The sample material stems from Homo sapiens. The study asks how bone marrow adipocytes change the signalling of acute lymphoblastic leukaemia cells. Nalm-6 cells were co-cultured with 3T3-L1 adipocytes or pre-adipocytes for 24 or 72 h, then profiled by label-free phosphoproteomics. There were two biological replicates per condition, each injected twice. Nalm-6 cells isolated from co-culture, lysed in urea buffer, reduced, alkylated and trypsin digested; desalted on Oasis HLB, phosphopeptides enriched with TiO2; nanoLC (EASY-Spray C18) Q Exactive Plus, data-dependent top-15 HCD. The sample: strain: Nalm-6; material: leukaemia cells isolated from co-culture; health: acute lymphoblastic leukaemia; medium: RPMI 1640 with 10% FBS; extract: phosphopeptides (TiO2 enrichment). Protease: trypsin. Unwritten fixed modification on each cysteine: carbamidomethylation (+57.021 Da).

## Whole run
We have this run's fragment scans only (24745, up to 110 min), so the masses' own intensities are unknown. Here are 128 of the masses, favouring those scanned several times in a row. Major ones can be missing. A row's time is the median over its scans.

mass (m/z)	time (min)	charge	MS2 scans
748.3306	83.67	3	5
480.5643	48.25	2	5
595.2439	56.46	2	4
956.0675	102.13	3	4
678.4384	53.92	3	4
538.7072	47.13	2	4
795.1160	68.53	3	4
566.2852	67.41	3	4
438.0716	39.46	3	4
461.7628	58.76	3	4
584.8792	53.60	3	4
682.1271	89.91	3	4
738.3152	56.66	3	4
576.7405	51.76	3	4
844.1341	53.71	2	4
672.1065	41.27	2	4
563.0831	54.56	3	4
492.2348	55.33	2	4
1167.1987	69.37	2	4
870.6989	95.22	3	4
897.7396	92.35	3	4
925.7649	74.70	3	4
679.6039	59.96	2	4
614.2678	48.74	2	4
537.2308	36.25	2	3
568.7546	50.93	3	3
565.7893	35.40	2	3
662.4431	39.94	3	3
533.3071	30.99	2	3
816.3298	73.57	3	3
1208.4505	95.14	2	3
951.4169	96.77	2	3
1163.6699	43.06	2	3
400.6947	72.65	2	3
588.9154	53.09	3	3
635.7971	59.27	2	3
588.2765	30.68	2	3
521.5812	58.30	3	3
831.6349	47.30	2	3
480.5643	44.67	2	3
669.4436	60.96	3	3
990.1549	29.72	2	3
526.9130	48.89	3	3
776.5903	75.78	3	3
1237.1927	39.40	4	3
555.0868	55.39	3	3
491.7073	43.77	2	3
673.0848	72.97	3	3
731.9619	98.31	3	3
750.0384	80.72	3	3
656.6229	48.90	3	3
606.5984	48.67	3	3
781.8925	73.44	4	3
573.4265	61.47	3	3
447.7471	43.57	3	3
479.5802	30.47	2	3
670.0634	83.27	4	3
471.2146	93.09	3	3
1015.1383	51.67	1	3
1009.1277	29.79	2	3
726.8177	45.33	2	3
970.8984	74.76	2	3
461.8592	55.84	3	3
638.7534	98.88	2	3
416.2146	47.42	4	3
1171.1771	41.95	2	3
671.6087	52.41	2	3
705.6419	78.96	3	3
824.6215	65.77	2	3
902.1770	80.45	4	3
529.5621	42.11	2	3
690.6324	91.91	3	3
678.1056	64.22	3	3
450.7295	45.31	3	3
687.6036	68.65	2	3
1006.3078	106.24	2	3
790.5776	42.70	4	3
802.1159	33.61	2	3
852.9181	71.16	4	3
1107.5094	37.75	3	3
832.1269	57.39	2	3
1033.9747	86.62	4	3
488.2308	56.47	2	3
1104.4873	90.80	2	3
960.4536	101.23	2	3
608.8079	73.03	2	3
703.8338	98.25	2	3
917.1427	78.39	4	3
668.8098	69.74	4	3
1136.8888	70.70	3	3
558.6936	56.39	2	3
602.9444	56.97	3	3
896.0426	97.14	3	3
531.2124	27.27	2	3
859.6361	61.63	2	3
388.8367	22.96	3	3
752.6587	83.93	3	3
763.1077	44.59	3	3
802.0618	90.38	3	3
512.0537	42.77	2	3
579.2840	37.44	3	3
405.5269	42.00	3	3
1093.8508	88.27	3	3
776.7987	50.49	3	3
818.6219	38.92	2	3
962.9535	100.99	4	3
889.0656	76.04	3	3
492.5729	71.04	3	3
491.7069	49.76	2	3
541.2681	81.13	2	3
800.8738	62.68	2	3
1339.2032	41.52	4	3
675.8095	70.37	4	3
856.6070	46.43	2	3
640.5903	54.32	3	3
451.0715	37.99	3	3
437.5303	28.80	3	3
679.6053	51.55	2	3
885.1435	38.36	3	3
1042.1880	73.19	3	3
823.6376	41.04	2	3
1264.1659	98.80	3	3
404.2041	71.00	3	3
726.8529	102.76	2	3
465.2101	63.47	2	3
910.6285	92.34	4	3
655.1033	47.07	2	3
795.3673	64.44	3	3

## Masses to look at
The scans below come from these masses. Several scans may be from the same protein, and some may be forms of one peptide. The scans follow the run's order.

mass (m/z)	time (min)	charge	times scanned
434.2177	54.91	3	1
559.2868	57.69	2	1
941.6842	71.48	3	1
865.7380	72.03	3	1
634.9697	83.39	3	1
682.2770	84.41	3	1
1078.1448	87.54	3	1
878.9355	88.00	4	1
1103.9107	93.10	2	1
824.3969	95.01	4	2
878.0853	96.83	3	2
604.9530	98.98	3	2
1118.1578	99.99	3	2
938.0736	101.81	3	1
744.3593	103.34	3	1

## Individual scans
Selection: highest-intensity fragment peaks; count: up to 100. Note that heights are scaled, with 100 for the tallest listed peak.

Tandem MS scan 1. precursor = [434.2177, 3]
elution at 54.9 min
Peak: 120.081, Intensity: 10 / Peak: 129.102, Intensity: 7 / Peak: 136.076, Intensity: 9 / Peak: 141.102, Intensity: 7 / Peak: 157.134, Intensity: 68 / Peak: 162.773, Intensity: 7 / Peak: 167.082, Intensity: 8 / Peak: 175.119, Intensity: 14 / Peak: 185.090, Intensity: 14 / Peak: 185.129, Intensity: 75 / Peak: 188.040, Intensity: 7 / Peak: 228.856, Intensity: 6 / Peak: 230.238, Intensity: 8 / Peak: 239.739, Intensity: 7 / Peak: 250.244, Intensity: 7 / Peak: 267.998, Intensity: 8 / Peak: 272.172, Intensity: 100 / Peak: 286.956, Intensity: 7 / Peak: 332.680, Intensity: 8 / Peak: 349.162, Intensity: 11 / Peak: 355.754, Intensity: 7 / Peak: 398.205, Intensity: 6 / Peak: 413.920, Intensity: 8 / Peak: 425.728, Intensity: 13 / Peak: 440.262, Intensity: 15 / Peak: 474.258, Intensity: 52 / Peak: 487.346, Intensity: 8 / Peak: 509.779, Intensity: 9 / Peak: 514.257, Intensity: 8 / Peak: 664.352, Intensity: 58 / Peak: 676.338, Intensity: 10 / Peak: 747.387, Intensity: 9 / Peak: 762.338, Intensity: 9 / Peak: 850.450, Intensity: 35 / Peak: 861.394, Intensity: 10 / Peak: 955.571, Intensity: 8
Peak identities:
175.12	y(1) +R
272.17	y(2) +P
762.34	y(6)
861.39	y(7) +V
185.13	b(2) +LA
440.26	y(4)-H3PO4
664.35	y(6)-H3PO4
332.68	y(6)-H3PO4++
850.45	y(8)-H3PO4
425.73	y(8)-H3PO4++
474.26	y(9)-H3PO4++
509.78	y(10)-H3PO4++
157.13	a(2)
167.08	int(PS-H2O)
185.09	int(PS)
Rank 1: LAAPSVSHVS[+79.9663]PR (0.95)
From: ATR-interacting protein (ATRIP, Q8WXE1)

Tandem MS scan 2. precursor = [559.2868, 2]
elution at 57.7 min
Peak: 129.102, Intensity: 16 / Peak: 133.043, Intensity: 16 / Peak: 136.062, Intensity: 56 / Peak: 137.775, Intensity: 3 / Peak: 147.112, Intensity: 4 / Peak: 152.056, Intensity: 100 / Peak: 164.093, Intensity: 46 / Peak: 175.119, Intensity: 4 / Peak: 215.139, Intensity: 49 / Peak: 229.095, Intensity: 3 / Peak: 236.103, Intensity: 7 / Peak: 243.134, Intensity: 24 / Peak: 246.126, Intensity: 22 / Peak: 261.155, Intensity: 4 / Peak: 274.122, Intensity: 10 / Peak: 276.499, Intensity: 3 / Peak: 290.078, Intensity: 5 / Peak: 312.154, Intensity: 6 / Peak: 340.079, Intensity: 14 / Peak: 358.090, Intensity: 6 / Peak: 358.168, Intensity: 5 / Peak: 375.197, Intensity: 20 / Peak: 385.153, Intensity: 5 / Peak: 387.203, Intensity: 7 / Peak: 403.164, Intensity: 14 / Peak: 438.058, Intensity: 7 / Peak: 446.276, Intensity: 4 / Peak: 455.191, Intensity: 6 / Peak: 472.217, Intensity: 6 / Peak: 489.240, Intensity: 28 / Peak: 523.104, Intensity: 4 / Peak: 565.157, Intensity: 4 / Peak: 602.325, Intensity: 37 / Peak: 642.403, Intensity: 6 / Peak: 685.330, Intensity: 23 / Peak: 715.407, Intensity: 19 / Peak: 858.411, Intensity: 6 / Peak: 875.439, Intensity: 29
Peak identities:
147.11	y(1) +K
261.16	y(2) +N
375.20	y(3) +N
489.24	y(4) +N
602.33	y(5) +L
715.41	y(6) +L
875.44	y(7) +C
243.13	b(2) +LE
403.16	b(3) +C
129.10	y(1)-H2O
358.17	y(3)-NH3
472.22	y(4)-NH3
858.41	y(7)-NH3
385.15	b(3)-H2O
215.14	a(2)
387.20	int(CLL)
133.04	Imm-C(cam)
Rank 1: LECLLNNNK (0.99)
From: DDB1- and CUL4-associated factor 7 (DCAF7, P61962)

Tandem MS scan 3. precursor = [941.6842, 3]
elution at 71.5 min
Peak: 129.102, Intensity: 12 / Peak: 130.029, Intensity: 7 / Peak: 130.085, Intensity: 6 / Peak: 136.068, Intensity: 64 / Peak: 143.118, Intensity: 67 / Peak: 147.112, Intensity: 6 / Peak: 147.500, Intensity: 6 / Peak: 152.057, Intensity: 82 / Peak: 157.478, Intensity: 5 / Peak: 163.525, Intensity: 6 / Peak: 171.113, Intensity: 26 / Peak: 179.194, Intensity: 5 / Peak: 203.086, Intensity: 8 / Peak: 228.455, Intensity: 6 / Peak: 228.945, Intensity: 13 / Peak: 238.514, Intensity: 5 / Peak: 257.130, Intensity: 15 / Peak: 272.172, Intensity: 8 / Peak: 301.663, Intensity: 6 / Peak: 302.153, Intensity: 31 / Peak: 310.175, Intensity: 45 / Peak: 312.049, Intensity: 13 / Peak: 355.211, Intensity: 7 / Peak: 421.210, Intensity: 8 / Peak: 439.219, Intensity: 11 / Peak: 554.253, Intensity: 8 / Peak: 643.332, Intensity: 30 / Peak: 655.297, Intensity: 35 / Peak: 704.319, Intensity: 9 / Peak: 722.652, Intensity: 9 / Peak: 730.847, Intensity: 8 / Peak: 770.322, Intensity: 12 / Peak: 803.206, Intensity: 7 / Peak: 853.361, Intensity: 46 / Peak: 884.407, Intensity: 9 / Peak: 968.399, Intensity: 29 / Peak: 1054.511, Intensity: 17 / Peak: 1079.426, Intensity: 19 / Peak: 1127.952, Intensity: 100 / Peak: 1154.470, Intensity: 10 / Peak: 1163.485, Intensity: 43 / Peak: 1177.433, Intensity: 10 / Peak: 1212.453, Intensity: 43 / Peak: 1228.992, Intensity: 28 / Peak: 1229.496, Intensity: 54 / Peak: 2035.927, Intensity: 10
Peak identities:
147.11	y(1) +K
310.18	y(2) +Y
439.22	y(3) +E
554.25	y(4) +D
655.30	y(5) +T
770.32	y(6) +D
171.11	b(2) +GL
302.15	b(3) +M
643.33	b(7)
1054.51	b(11)
129.10	y(1)-H2O
130.09	y(1)-NH3
421.21	y(3)-H2O
853.36	y(7)-H3PO4
968.40	y(8)-H3PO4
1212.45	y(10)-H3PO4
143.12	a(2)
203.09	int(MA)
Rank 1: GLMAGGRPEGQYS[+79.9663]EDEDT[+79.9663]DTDEYK (0.50) or GLMAGGRPEGQY[+79.9663]SEDEDT[+79.9663]DTDEYK (0.45)
The fragments leave the site open.
From: Chaperone Ric-8A (RIC8A, Q9NPQ8)

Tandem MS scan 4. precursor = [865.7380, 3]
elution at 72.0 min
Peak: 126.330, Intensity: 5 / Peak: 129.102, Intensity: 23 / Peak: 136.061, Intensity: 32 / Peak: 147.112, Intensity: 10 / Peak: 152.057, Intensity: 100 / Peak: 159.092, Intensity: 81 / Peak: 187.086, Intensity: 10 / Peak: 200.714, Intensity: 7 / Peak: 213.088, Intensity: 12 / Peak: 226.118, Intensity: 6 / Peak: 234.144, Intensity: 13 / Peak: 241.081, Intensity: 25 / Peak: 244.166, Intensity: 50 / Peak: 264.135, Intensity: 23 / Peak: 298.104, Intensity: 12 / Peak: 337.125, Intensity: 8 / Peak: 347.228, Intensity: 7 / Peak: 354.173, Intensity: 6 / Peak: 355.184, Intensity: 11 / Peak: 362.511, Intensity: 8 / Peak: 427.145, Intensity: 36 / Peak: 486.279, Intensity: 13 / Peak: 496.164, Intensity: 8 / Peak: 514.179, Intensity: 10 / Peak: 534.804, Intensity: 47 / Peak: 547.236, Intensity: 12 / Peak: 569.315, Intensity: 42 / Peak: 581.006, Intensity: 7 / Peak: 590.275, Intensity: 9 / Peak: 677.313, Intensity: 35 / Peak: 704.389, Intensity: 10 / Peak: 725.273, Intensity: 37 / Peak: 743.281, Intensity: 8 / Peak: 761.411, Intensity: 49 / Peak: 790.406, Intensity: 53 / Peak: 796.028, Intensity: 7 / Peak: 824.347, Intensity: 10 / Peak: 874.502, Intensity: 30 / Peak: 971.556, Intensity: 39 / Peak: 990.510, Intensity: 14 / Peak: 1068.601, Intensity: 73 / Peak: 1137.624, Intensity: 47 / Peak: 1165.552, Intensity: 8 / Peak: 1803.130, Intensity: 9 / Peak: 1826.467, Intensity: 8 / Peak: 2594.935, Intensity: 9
Peak identities:
147.11	y(1) +K
234.14	y(2) +S
347.23	y(3) +I
704.39	y(7)
761.41	y(8) +G
874.50	y(9) +L
971.56	y(10) +P
486.28	y(10)++
1068.60	y(11) +P
534.80	y(11)++
129.10	y(1)-H2O
1137.62	y(12)-H3PO4
569.32	y(12)-H3PO4++
159.09	Imm-W
Rank 1: GAWGNNM[+15.9949]NSGLNKS[+79.9663]PPLGGAQTISK (0.80) or GAWGNNM[+15.9949]NS[+79.9663]GLNKSPPLGGAQTISK (0.05)
The fragments leave the site open.
From: Friend leukemia integration 1 transcription factor (FLI1, Q01543)

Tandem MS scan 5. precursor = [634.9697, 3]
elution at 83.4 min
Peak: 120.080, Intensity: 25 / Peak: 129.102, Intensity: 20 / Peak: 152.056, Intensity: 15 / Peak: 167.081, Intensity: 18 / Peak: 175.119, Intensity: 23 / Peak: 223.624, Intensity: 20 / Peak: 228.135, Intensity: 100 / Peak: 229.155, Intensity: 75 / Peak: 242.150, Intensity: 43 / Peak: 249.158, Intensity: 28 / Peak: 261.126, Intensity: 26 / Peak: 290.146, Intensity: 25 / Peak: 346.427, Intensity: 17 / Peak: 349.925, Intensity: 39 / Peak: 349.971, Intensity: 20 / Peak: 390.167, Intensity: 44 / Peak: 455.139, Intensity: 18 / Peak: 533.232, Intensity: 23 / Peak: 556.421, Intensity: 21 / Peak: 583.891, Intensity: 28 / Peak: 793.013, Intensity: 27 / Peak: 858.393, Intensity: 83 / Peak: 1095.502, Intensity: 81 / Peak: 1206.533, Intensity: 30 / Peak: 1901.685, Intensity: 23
Peak identities:
175.12	y(1) +R
290.15	y(2) +D
533.23	y(4) +QD
858.39	y(7) +PLD
228.14	b(2) +VQ
1095.50	y(10)-H3PO4
242.15	int(VAA)
Rank 1: VQVAALQAS[+79.9663]PPLDQDDR (0.90)
From: Tight junction protein 2 (TJP2, Q9UDY2)

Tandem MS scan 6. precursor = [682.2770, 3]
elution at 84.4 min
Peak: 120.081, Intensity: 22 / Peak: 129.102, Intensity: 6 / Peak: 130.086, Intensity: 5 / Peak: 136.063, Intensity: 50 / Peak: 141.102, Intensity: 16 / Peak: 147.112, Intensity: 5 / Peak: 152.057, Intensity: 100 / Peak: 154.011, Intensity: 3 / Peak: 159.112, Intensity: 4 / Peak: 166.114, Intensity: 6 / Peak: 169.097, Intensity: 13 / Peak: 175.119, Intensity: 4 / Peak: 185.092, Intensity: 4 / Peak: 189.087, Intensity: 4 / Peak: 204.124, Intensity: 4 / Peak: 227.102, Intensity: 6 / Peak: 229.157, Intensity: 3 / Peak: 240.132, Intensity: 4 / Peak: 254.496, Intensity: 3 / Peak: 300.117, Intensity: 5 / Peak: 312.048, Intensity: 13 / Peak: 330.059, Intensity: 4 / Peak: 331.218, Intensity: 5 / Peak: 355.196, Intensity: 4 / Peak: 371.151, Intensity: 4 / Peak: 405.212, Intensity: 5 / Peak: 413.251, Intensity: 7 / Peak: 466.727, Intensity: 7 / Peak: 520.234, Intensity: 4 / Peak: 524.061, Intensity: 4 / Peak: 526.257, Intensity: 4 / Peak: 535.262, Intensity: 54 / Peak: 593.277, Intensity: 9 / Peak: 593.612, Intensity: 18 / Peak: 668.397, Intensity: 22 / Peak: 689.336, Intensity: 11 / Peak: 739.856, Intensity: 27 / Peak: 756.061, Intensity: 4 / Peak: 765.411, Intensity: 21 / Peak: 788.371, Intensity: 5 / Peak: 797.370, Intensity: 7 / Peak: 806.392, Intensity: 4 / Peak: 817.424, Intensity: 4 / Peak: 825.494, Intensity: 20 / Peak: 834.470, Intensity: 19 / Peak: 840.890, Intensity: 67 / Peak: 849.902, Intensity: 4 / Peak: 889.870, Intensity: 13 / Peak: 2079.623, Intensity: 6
Peak identities:
175.12	y(1) +R
331.22	y(2) +R
166.11	y(2)++
689.34	y(5) +DQD
535.26	y(8)++ +PPW
169.10	b(2) +AP
526.26	y(8)-H2O++
889.87	y(15)-H3PO4++
141.10	a(2)
Rank 1: APS[+79.9663]DTGSLS[+79.9663]PPWDQDRR (0.30) or APSDT[+79.9663]GSLS[+79.9663]PPWDQDRR (0.15) or APS[+79.9663]DT[+79.9663]GSLSPPWDQDRR (0.15) or APS[+79.9663]DTGS[+79.9663]LSPPWDQDRR (0.15) or another sequence or form (0.25)
The fragments leave the site open.
From: Melanoma inhibitory activity protein 2 (MIA2, Q96PC5), if the peptide is right

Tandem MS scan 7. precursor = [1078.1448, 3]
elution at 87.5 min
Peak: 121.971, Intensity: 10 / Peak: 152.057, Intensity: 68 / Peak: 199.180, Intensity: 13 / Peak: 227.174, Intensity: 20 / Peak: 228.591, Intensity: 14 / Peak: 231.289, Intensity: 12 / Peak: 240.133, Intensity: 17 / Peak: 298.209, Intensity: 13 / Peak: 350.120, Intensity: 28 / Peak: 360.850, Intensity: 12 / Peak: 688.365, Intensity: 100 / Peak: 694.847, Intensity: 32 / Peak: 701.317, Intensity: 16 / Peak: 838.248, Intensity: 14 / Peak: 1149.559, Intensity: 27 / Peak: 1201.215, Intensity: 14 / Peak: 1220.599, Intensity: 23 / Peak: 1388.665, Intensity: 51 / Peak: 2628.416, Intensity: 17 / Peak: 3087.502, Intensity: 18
Peak identities:
688.37	y(6)
1149.56	y(10)
1220.60	y(11) +A
1388.67	y(13) +PA
694.85	y(13)++
227.17	b(2) +LL
298.21	b(3) +A
199.18	a(2)
240.13	int(PAA)
Rank 1: LLAASGSNS[+79.9663]PTRSES[+79.9663]PEPAATCSLPSDLTR (0.20) or LLAASGS[+79.9663]NSPTRSES[+79.9663]PEPAATCSLPSDLTR (0.05) or LLAASGSNSPTRS[+79.9663]ES[+79.9663]PEPAATCSLPSDLTR (0.05) or another sequence or form (0.70)
The fragments leave the site open.
From: CREB/ATF bZIP transcription factor (CREBZF, Q9NS37), if the peptide is right

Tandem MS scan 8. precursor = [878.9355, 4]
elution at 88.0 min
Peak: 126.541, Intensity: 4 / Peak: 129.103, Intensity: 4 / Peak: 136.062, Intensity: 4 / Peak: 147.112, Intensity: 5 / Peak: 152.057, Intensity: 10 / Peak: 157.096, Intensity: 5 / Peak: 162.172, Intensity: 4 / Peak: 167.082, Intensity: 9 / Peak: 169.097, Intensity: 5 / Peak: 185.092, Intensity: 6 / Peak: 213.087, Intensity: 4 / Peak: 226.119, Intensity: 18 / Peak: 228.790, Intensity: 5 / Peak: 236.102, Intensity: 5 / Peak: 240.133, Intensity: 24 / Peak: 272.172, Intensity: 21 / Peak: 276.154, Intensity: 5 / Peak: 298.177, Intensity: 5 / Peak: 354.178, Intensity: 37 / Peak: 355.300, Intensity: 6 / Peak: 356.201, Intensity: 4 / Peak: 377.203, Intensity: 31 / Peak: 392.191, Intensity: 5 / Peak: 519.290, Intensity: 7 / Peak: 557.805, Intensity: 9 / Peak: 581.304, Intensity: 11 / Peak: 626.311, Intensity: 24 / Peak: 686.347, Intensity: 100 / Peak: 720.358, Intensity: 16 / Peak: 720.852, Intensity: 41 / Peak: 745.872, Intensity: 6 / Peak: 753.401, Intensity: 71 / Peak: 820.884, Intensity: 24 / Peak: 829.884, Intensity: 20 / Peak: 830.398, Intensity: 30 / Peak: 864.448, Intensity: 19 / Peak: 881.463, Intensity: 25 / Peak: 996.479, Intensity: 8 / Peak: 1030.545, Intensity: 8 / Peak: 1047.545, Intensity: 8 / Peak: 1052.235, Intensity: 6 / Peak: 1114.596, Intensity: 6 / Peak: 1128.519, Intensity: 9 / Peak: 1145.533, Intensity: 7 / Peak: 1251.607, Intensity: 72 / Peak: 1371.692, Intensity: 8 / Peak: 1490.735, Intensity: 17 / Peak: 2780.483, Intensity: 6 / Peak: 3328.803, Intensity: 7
Peak identities:
272.17	y(2) +PR
753.40	y(6)
377.20	y(6)++
881.46	y(7) +Q
996.48	y(8) +D
1251.61	y(11) +PSA
626.31	y(11)++
1490.74	y(14) +PAA
745.87	y(14)++
1145.53	b(10)
213.09	b(2)-NH3
1047.55	b(10)-H3PO4
157.10	int(PS-CO)
167.08	int(PS-H2O)
169.10	int(PA)
185.09	int(PS)
226.12	int(PQ)
240.13	int(PAA)
298.18	int(PSL)
354.18	int(PQQ)
581.30	int(PQQVQ)
Rank 1: QTPT[+79.9663]PPTTQLPQQVQPSLPAAPSADQPQQQPR (0.35) or QT[+79.9663]PTPPTTQLPQQVQPSLPAAPSADQPQQQPR (0.15) or another sequence or form (0.50)
The fragments leave the site open.
From: Histone acetyltransferase p300 (EP300, Q09472), if the peptide is right

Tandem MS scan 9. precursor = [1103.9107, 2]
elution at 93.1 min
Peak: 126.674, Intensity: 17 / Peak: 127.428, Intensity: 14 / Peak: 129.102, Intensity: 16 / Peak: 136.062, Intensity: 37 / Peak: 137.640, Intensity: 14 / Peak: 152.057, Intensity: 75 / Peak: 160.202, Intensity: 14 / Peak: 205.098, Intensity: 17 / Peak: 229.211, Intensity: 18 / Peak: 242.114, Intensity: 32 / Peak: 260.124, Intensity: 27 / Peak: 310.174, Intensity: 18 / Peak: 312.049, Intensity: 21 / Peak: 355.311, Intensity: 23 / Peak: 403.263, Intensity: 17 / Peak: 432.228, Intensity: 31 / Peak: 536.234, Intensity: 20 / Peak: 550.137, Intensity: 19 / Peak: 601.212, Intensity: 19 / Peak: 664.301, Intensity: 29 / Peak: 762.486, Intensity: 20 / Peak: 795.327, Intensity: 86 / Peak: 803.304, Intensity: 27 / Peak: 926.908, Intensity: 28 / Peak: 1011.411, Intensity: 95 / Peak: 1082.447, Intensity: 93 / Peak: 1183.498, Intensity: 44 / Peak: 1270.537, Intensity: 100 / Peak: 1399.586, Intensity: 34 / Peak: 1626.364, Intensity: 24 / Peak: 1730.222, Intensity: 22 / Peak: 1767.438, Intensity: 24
Peak identities:
536.23	y(4)
664.30	y(5) +Q
795.33	y(6) +M
1011.41	y(8) +SE
1082.45	y(9) +A
1183.50	y(10) +T
1270.54	y(11) +S
1399.59	y(12) +E
260.12	b(3) +SAT
129.10	y(1)-H2O
242.11	b(3)-H2O
Rank 1: SATLS[+79.9663]S[+79.9663]TESTASEMQEEMK (0.70) or SATLS[+79.9663]ST[+79.9663]ESTASEMQEEMK (0.10) or SAT[+79.9663]LS[+79.9663]STESTASEMQEEMK (0.05) or another sequence or form (0.15)
The fragments leave the site open.
From: A-kinase anchor protein 12 (AKAP12, Q02952)

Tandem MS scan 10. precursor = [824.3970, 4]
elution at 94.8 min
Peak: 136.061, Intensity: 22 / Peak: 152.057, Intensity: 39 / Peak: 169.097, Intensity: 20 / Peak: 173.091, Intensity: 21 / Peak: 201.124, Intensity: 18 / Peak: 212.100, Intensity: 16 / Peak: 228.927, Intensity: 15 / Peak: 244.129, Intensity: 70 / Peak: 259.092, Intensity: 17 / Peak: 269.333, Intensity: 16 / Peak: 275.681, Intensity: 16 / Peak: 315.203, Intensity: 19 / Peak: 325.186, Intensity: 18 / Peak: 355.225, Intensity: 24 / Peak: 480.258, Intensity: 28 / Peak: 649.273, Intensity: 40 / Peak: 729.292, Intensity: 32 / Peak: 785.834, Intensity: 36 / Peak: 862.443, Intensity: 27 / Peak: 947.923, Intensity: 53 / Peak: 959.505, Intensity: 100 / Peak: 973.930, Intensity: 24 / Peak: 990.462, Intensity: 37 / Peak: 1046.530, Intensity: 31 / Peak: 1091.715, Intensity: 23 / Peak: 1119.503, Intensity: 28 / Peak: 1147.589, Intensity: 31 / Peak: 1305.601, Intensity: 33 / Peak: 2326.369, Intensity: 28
Peak identities:
862.44	y(8)
959.51	y(9) +P
480.26	y(9)++
1046.53	y(10) +S
1147.59	y(11) +T
729.29	b(12)++
785.83	b(13)++ +L
947.92	b(16)++ +PNI
325.19	int(LPN)
Rank 1: RNSPMAQT[+79.9663]PPCHLPNIPGVTSPGTLIEDSK (0.45) or RNS[+79.9663]PMAQTPPCHLPNIPGVTSPGTLIEDSK (0.15) or another sequence or form (0.40)
The fragments leave the site open.
From: Eukaryotic translation initiation factor 4E-binding protein 2 (EIF4EBP2, Q13542), if the peptide is right

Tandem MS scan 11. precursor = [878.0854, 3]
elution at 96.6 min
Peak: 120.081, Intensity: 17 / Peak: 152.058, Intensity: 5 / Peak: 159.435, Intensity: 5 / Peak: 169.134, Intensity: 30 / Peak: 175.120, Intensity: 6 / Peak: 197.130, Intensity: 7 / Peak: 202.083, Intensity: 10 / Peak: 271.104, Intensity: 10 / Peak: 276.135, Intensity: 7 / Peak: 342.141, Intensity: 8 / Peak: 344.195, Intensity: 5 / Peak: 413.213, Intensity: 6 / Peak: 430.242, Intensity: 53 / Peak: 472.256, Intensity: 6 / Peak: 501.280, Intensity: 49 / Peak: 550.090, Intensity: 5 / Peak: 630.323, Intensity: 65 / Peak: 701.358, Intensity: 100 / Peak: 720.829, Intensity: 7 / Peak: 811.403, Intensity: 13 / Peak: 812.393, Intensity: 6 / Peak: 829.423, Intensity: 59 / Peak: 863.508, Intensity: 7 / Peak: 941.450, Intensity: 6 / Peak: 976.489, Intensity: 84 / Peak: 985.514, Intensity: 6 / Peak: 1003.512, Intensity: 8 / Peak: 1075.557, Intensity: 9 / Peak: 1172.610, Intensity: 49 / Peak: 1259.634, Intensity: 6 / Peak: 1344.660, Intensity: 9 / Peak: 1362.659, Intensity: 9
Peak identities:
175.12	y(1) +R
430.24	y(4) +PSA
501.28	y(5) +A
630.32	y(6) +E
701.36	y(7) +A
829.42	y(8) +Q
976.49	y(9) +F
1075.56	y(10) +V
1172.61	y(11) +P
1259.63	y(12) +S
202.08	b(2) +SN
413.21	y(4)-NH3
811.40	y(8)-H2O
812.39	y(8)-NH3
271.10	b(3)-H3PO4
342.14	b(4)-H3PO4
1362.66	b(14)-H3PO4
169.13	int(PV-CO)
197.13	int(PV)
276.14	int(FQ)
344.20	int(PVF)
472.26	int(PVFQ)
120.08	Imm-F
Rank 1: SNS[+79.9663]APLIHGLSDTSPVFQAEAPSAR (0.50) or SNSAPLIHGLSDTS[+79.9663]PVFQAEAPSAR (0.20) or SNSAPLIHGLS[+79.9663]DTSPVFQAEAPSAR (0.15) or S[+79.9663]NSAPLIHGLSDTSPVFQAEAPSAR (0.10)
The fragments leave the site open.
From: PPP2R1A-PPP2R2A-interacting phosphatase regulator 1 (PABIR1, Q96E09)

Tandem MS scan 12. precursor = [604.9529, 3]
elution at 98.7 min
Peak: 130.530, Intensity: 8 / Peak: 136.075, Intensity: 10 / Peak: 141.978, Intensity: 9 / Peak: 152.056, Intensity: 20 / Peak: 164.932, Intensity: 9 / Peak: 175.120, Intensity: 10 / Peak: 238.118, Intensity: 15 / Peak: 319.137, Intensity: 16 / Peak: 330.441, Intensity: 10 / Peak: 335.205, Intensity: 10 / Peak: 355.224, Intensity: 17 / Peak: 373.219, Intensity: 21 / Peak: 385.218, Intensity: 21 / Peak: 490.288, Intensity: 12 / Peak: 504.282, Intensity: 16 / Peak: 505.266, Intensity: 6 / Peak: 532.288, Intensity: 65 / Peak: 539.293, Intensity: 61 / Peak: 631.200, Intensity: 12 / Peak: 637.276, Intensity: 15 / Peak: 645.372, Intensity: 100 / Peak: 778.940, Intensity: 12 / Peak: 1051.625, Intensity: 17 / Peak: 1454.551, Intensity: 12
Peak identities:
175.12	y(1) +R
373.22	y(3) +PT
637.28	y(5) +PS[+79.9663]
319.14	y(5)++
385.22	b(3) +RID
532.29	b(4) +F
645.37	b(5) +I
539.29	y(5)-H3PO4
504.28	b(9)-H3PO4++
Rank 1: RIDFIPVS[+79.9663]PAPS[+79.9663]PTR (0.98)
From: PPP2R1A-PPP2R2A-interacting phosphatase regulator 1 (PABIR1, Q96E09)

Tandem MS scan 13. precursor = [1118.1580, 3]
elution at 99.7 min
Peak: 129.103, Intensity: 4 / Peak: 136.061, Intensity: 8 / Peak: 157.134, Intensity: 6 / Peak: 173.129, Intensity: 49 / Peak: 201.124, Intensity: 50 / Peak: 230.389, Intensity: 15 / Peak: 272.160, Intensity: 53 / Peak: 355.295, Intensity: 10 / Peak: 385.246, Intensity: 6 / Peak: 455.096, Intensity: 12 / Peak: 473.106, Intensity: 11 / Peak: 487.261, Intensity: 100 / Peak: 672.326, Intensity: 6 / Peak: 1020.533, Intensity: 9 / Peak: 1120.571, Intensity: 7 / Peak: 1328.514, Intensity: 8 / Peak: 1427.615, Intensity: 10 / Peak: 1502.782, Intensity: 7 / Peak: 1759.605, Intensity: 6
Peak identities:
487.26	y(5)
201.12	b(2) +TV
272.16	b(3) +A
385.25	b(4) +I
173.13	a(2)
Rank 1: TVAISDAAQLPHDYCTT[+79.9663]PGGTLFSTT[+79.9663]PGGTR (0.10) or TVAISDAAQLPHDYCTT[+79.9663]PGGTLFS[+79.9663]TTPGGTR (0.10) or TVAISDAAQLPHDYCTTPGGTLFS[+79.9663]TT[+79.9663]PGGTR (0.05) or another sequence or form (0.75)
The fragments leave the site open.
From: Eukaryotic translation initiation factor 4E-binding protein 2 (EIF4EBP2, Q13542), if the peptide is right

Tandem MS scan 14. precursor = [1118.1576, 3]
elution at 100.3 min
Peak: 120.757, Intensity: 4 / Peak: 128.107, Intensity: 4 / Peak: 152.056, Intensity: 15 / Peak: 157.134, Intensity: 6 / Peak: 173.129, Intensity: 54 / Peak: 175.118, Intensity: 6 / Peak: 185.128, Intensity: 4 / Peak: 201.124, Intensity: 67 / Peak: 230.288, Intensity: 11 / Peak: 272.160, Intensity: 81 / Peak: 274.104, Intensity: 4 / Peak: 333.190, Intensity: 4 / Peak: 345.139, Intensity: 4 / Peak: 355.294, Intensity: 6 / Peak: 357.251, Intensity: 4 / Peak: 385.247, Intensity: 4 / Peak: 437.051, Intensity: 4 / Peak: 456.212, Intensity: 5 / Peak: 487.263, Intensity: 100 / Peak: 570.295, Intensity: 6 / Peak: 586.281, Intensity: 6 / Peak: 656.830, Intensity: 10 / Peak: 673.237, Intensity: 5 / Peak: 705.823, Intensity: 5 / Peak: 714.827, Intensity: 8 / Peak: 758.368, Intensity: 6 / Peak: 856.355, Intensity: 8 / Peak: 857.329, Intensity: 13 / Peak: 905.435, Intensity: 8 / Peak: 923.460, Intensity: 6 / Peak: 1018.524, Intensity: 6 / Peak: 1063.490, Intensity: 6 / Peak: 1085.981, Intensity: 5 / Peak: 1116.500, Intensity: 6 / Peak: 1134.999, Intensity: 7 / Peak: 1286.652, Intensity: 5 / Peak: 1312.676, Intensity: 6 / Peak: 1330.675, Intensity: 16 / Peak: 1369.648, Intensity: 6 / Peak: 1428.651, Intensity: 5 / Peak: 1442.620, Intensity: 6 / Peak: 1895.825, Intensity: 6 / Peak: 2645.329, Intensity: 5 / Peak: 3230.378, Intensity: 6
Peak identities:
175.12	y(1) +R
333.19	y(3) +GT
487.26	y(5) +PG
856.36	y(8) +STT[+79.9663]
1116.50	y(10) +LF
1428.65	y(14)
714.83	y(14)++
201.12	b(2) +TV
272.16	b(3) +A
385.25	b(4) +I
570.30	y(6)-H3PO4
758.37	y(8)-H3PO4
905.44	y(9)-H3PO4
1018.52	y(10)-H3PO4
1330.68	y(14)-H3PO4
705.82	y(14)-H2O++
173.13	a(2)
357.25	a(4)
157.13	int(AI-CO)
185.13	int(AI)
274.10	int(SDA)
345.14	int(SDAA)
673.24	int(PHDYC)
Rank 1: TVAISDAAQLPHDYCTT[+79.9663]PGGTLFSTT[+79.9663]PGGTR (0.25) or TVAIS[+79.9663]DAAQLPHDYCTTPGGTLFSTT[+79.9663]PGGTR (0.20) or TVAISDAAQLPHDY[+79.9663]CTTPGGTLFSTT[+79.9663]PGGTR (0.15) or TVAISDAAQLPHDYCT[+79.9663]TPGGTLFSTT[+79.9663]PGGTR (0.05) or another sequence or form (0.35)
The fragments leave the site open.
From: Eukaryotic translation initiation factor 4E-binding protein 2 (EIF4EBP2, Q13542), if the peptide is right

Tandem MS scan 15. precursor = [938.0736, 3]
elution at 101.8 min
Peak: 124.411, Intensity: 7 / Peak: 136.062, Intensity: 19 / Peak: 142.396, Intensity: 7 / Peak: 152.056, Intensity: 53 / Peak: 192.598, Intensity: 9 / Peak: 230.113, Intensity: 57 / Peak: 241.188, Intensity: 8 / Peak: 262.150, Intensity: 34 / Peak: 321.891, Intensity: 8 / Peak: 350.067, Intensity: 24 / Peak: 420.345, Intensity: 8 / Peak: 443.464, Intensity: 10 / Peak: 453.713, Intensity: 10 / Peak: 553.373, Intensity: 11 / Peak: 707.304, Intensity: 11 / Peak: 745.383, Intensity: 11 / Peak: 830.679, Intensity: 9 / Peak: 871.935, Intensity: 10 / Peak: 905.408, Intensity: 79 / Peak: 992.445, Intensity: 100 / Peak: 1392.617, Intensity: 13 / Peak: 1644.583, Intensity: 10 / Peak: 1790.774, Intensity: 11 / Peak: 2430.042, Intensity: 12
Peak identities:
262.15	y(2) +SR
707.30	y(6)
905.41	y(8) +PT
992.45	y(9) +S
230.11	b(2) +TQ
Rank 1: TQT[+79.9663]PQLHFLDTDDEVSPTSWGDSR (0.50) or TQTPQLHFLDT[+79.9663]DDEVSPTSWGDSR (0.05) or another sequence or form (0.45)
The fragments leave the site open.
From: Telomerase-binding protein EST1A (SMG6, Q86US8), if the peptide is right

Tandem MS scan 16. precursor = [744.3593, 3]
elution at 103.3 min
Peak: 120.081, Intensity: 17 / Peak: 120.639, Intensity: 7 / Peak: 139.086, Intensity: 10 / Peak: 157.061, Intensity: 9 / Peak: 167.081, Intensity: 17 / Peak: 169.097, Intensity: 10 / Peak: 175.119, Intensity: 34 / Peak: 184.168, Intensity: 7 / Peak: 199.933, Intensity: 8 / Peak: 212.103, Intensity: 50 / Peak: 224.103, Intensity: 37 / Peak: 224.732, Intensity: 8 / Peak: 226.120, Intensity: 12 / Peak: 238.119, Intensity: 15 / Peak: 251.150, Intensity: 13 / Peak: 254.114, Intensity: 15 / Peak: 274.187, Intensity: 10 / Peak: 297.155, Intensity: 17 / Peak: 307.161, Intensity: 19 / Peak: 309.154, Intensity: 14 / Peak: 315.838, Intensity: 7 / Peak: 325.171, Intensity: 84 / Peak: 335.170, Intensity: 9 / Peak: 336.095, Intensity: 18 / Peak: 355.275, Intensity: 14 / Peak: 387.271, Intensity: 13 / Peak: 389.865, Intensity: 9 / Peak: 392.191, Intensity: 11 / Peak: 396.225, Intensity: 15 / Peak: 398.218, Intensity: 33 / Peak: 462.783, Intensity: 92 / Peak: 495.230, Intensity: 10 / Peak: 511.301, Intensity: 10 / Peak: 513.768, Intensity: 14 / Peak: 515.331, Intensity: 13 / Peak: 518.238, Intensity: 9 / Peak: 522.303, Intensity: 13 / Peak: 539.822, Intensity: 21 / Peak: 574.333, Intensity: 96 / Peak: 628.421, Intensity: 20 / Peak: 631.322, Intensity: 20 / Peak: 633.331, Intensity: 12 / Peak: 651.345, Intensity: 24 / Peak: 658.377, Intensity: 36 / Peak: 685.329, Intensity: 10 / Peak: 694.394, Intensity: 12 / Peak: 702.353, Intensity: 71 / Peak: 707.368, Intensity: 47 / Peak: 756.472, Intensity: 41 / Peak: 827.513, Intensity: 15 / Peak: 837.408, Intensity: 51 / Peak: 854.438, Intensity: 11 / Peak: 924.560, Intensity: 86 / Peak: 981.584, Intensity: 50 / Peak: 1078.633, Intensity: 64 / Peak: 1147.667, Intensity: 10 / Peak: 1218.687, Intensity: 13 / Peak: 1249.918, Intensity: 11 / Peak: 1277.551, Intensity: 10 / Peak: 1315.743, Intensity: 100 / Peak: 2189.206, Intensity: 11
Peak identities:
175.12	y(1) +R
274.19	y(2) +V
387.27	y(3) +L
515.33	y(4) +Q
628.42	y(5) +L
756.47	y(6) +Q
827.51	y(7) +A
924.56	y(8) +P
462.78	y(8)++
981.58	y(9) +G
1078.63	y(10) +P
539.82	y(10)++
707.37	y(13)++ +PAS[+79.9663]
1147.67	y(11)-H3PO4
574.33	y(11)-H3PO4++
1218.69	y(12)-H3PO4
1315.74	y(13)-H3PO4
658.38	y(13)-H3PO4++
157.06	b(2)-H3PO4
254.11	b(3)-H3PO4
169.10	int(PA)
212.10	int(PN)
226.12	int(GPA)
297.16	int(PAQ)
336.10	int(S[+79.9663]PA)
396.23	int(APNL)
Rank 1: SS[+79.9663]PAPNLAPAS[+79.9663]PGPAQLQLVR (0.90) or S[+79.9663]SPAPNLAPAS[+79.9663]PGPAQLQLVR (0.10)
The fragments leave the site open.
From: KN motif and ankyrin repeat domain-containing protein 3 (KANK3, Q6NY19)

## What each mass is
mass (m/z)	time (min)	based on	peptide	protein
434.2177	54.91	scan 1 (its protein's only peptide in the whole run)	LAAPSVSHVS[+79.9663]PR	ATRIP (rests on one peptide)
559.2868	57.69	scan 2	LECLLNNNK	DCAF7
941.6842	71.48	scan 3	GLMAGGRPEGQYS[+79.9663]EDEDT[+79.9663]DTDEYK (site uncertain)	RIC8A
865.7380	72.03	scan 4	GAWGNNM[+15.9949]NSGLNKS[+79.9663]PPLGGAQTISK (site uncertain)	FLI1
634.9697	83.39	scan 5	VQVAALQAS[+79.9663]PPLDQDDR	TJP2
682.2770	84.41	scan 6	APS[+79.9663]DTGSLS[+79.9663]PPWDQDRR (only a guess)	MIA2, if the peptide is right
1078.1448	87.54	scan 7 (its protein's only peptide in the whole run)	LLAASGSNS[+79.9663]PTRSES[+79.9663]PEPAATCSLPSDLTR (only a guess)	CREBZF, if the peptide is right (rests on one peptide)
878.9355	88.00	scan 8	QTPT[+79.9663]PPTTQLPQQVQPSLPAAPSADQPQQQPR (only a guess)	EP300, if the peptide is right
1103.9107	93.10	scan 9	SATLS[+79.9663]S[+79.9663]TESTASEMQEEMK (site uncertain)	AKAP12
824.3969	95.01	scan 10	RNSPMAQT[+79.9663]PPCHLPNIPGVTSPGTLIEDSK (only a guess)	EIF4EBP2, if the peptide is right
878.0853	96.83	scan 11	SNS[+79.9663]APLIHGLSDTSPVFQAEAPSAR (site uncertain)	PABIR1
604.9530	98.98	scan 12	RIDFIPVS[+79.9663]PAPS[+79.9663]PTR	PABIR1
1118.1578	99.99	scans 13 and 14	TVAISDAAQLPHDYCTT[+79.9663]PGGTLFSTT[+79.9663]PGGTR (only a guess)	EIF4EBP2, if the peptide is right
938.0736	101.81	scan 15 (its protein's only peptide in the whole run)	TQT[+79.9663]PQLHFLDTDDEVSPTSWGDSR (uncertain)	SMG6, if the peptide is right (rests on one peptide)
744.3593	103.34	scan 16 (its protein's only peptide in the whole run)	SS[+79.9663]PAPNLAPAS[+79.9663]PGPAQLQLVR (site uncertain)	KANK3 (rests on one peptide)

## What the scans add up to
- Scans 11 and 12: 2 peptides of PPP2R1A-PPP2R2A-interacting phosphatase regulator 1 (PABIR1, Q96E09). These scans cover residues 35-59 and 136-150 of its 287 residues.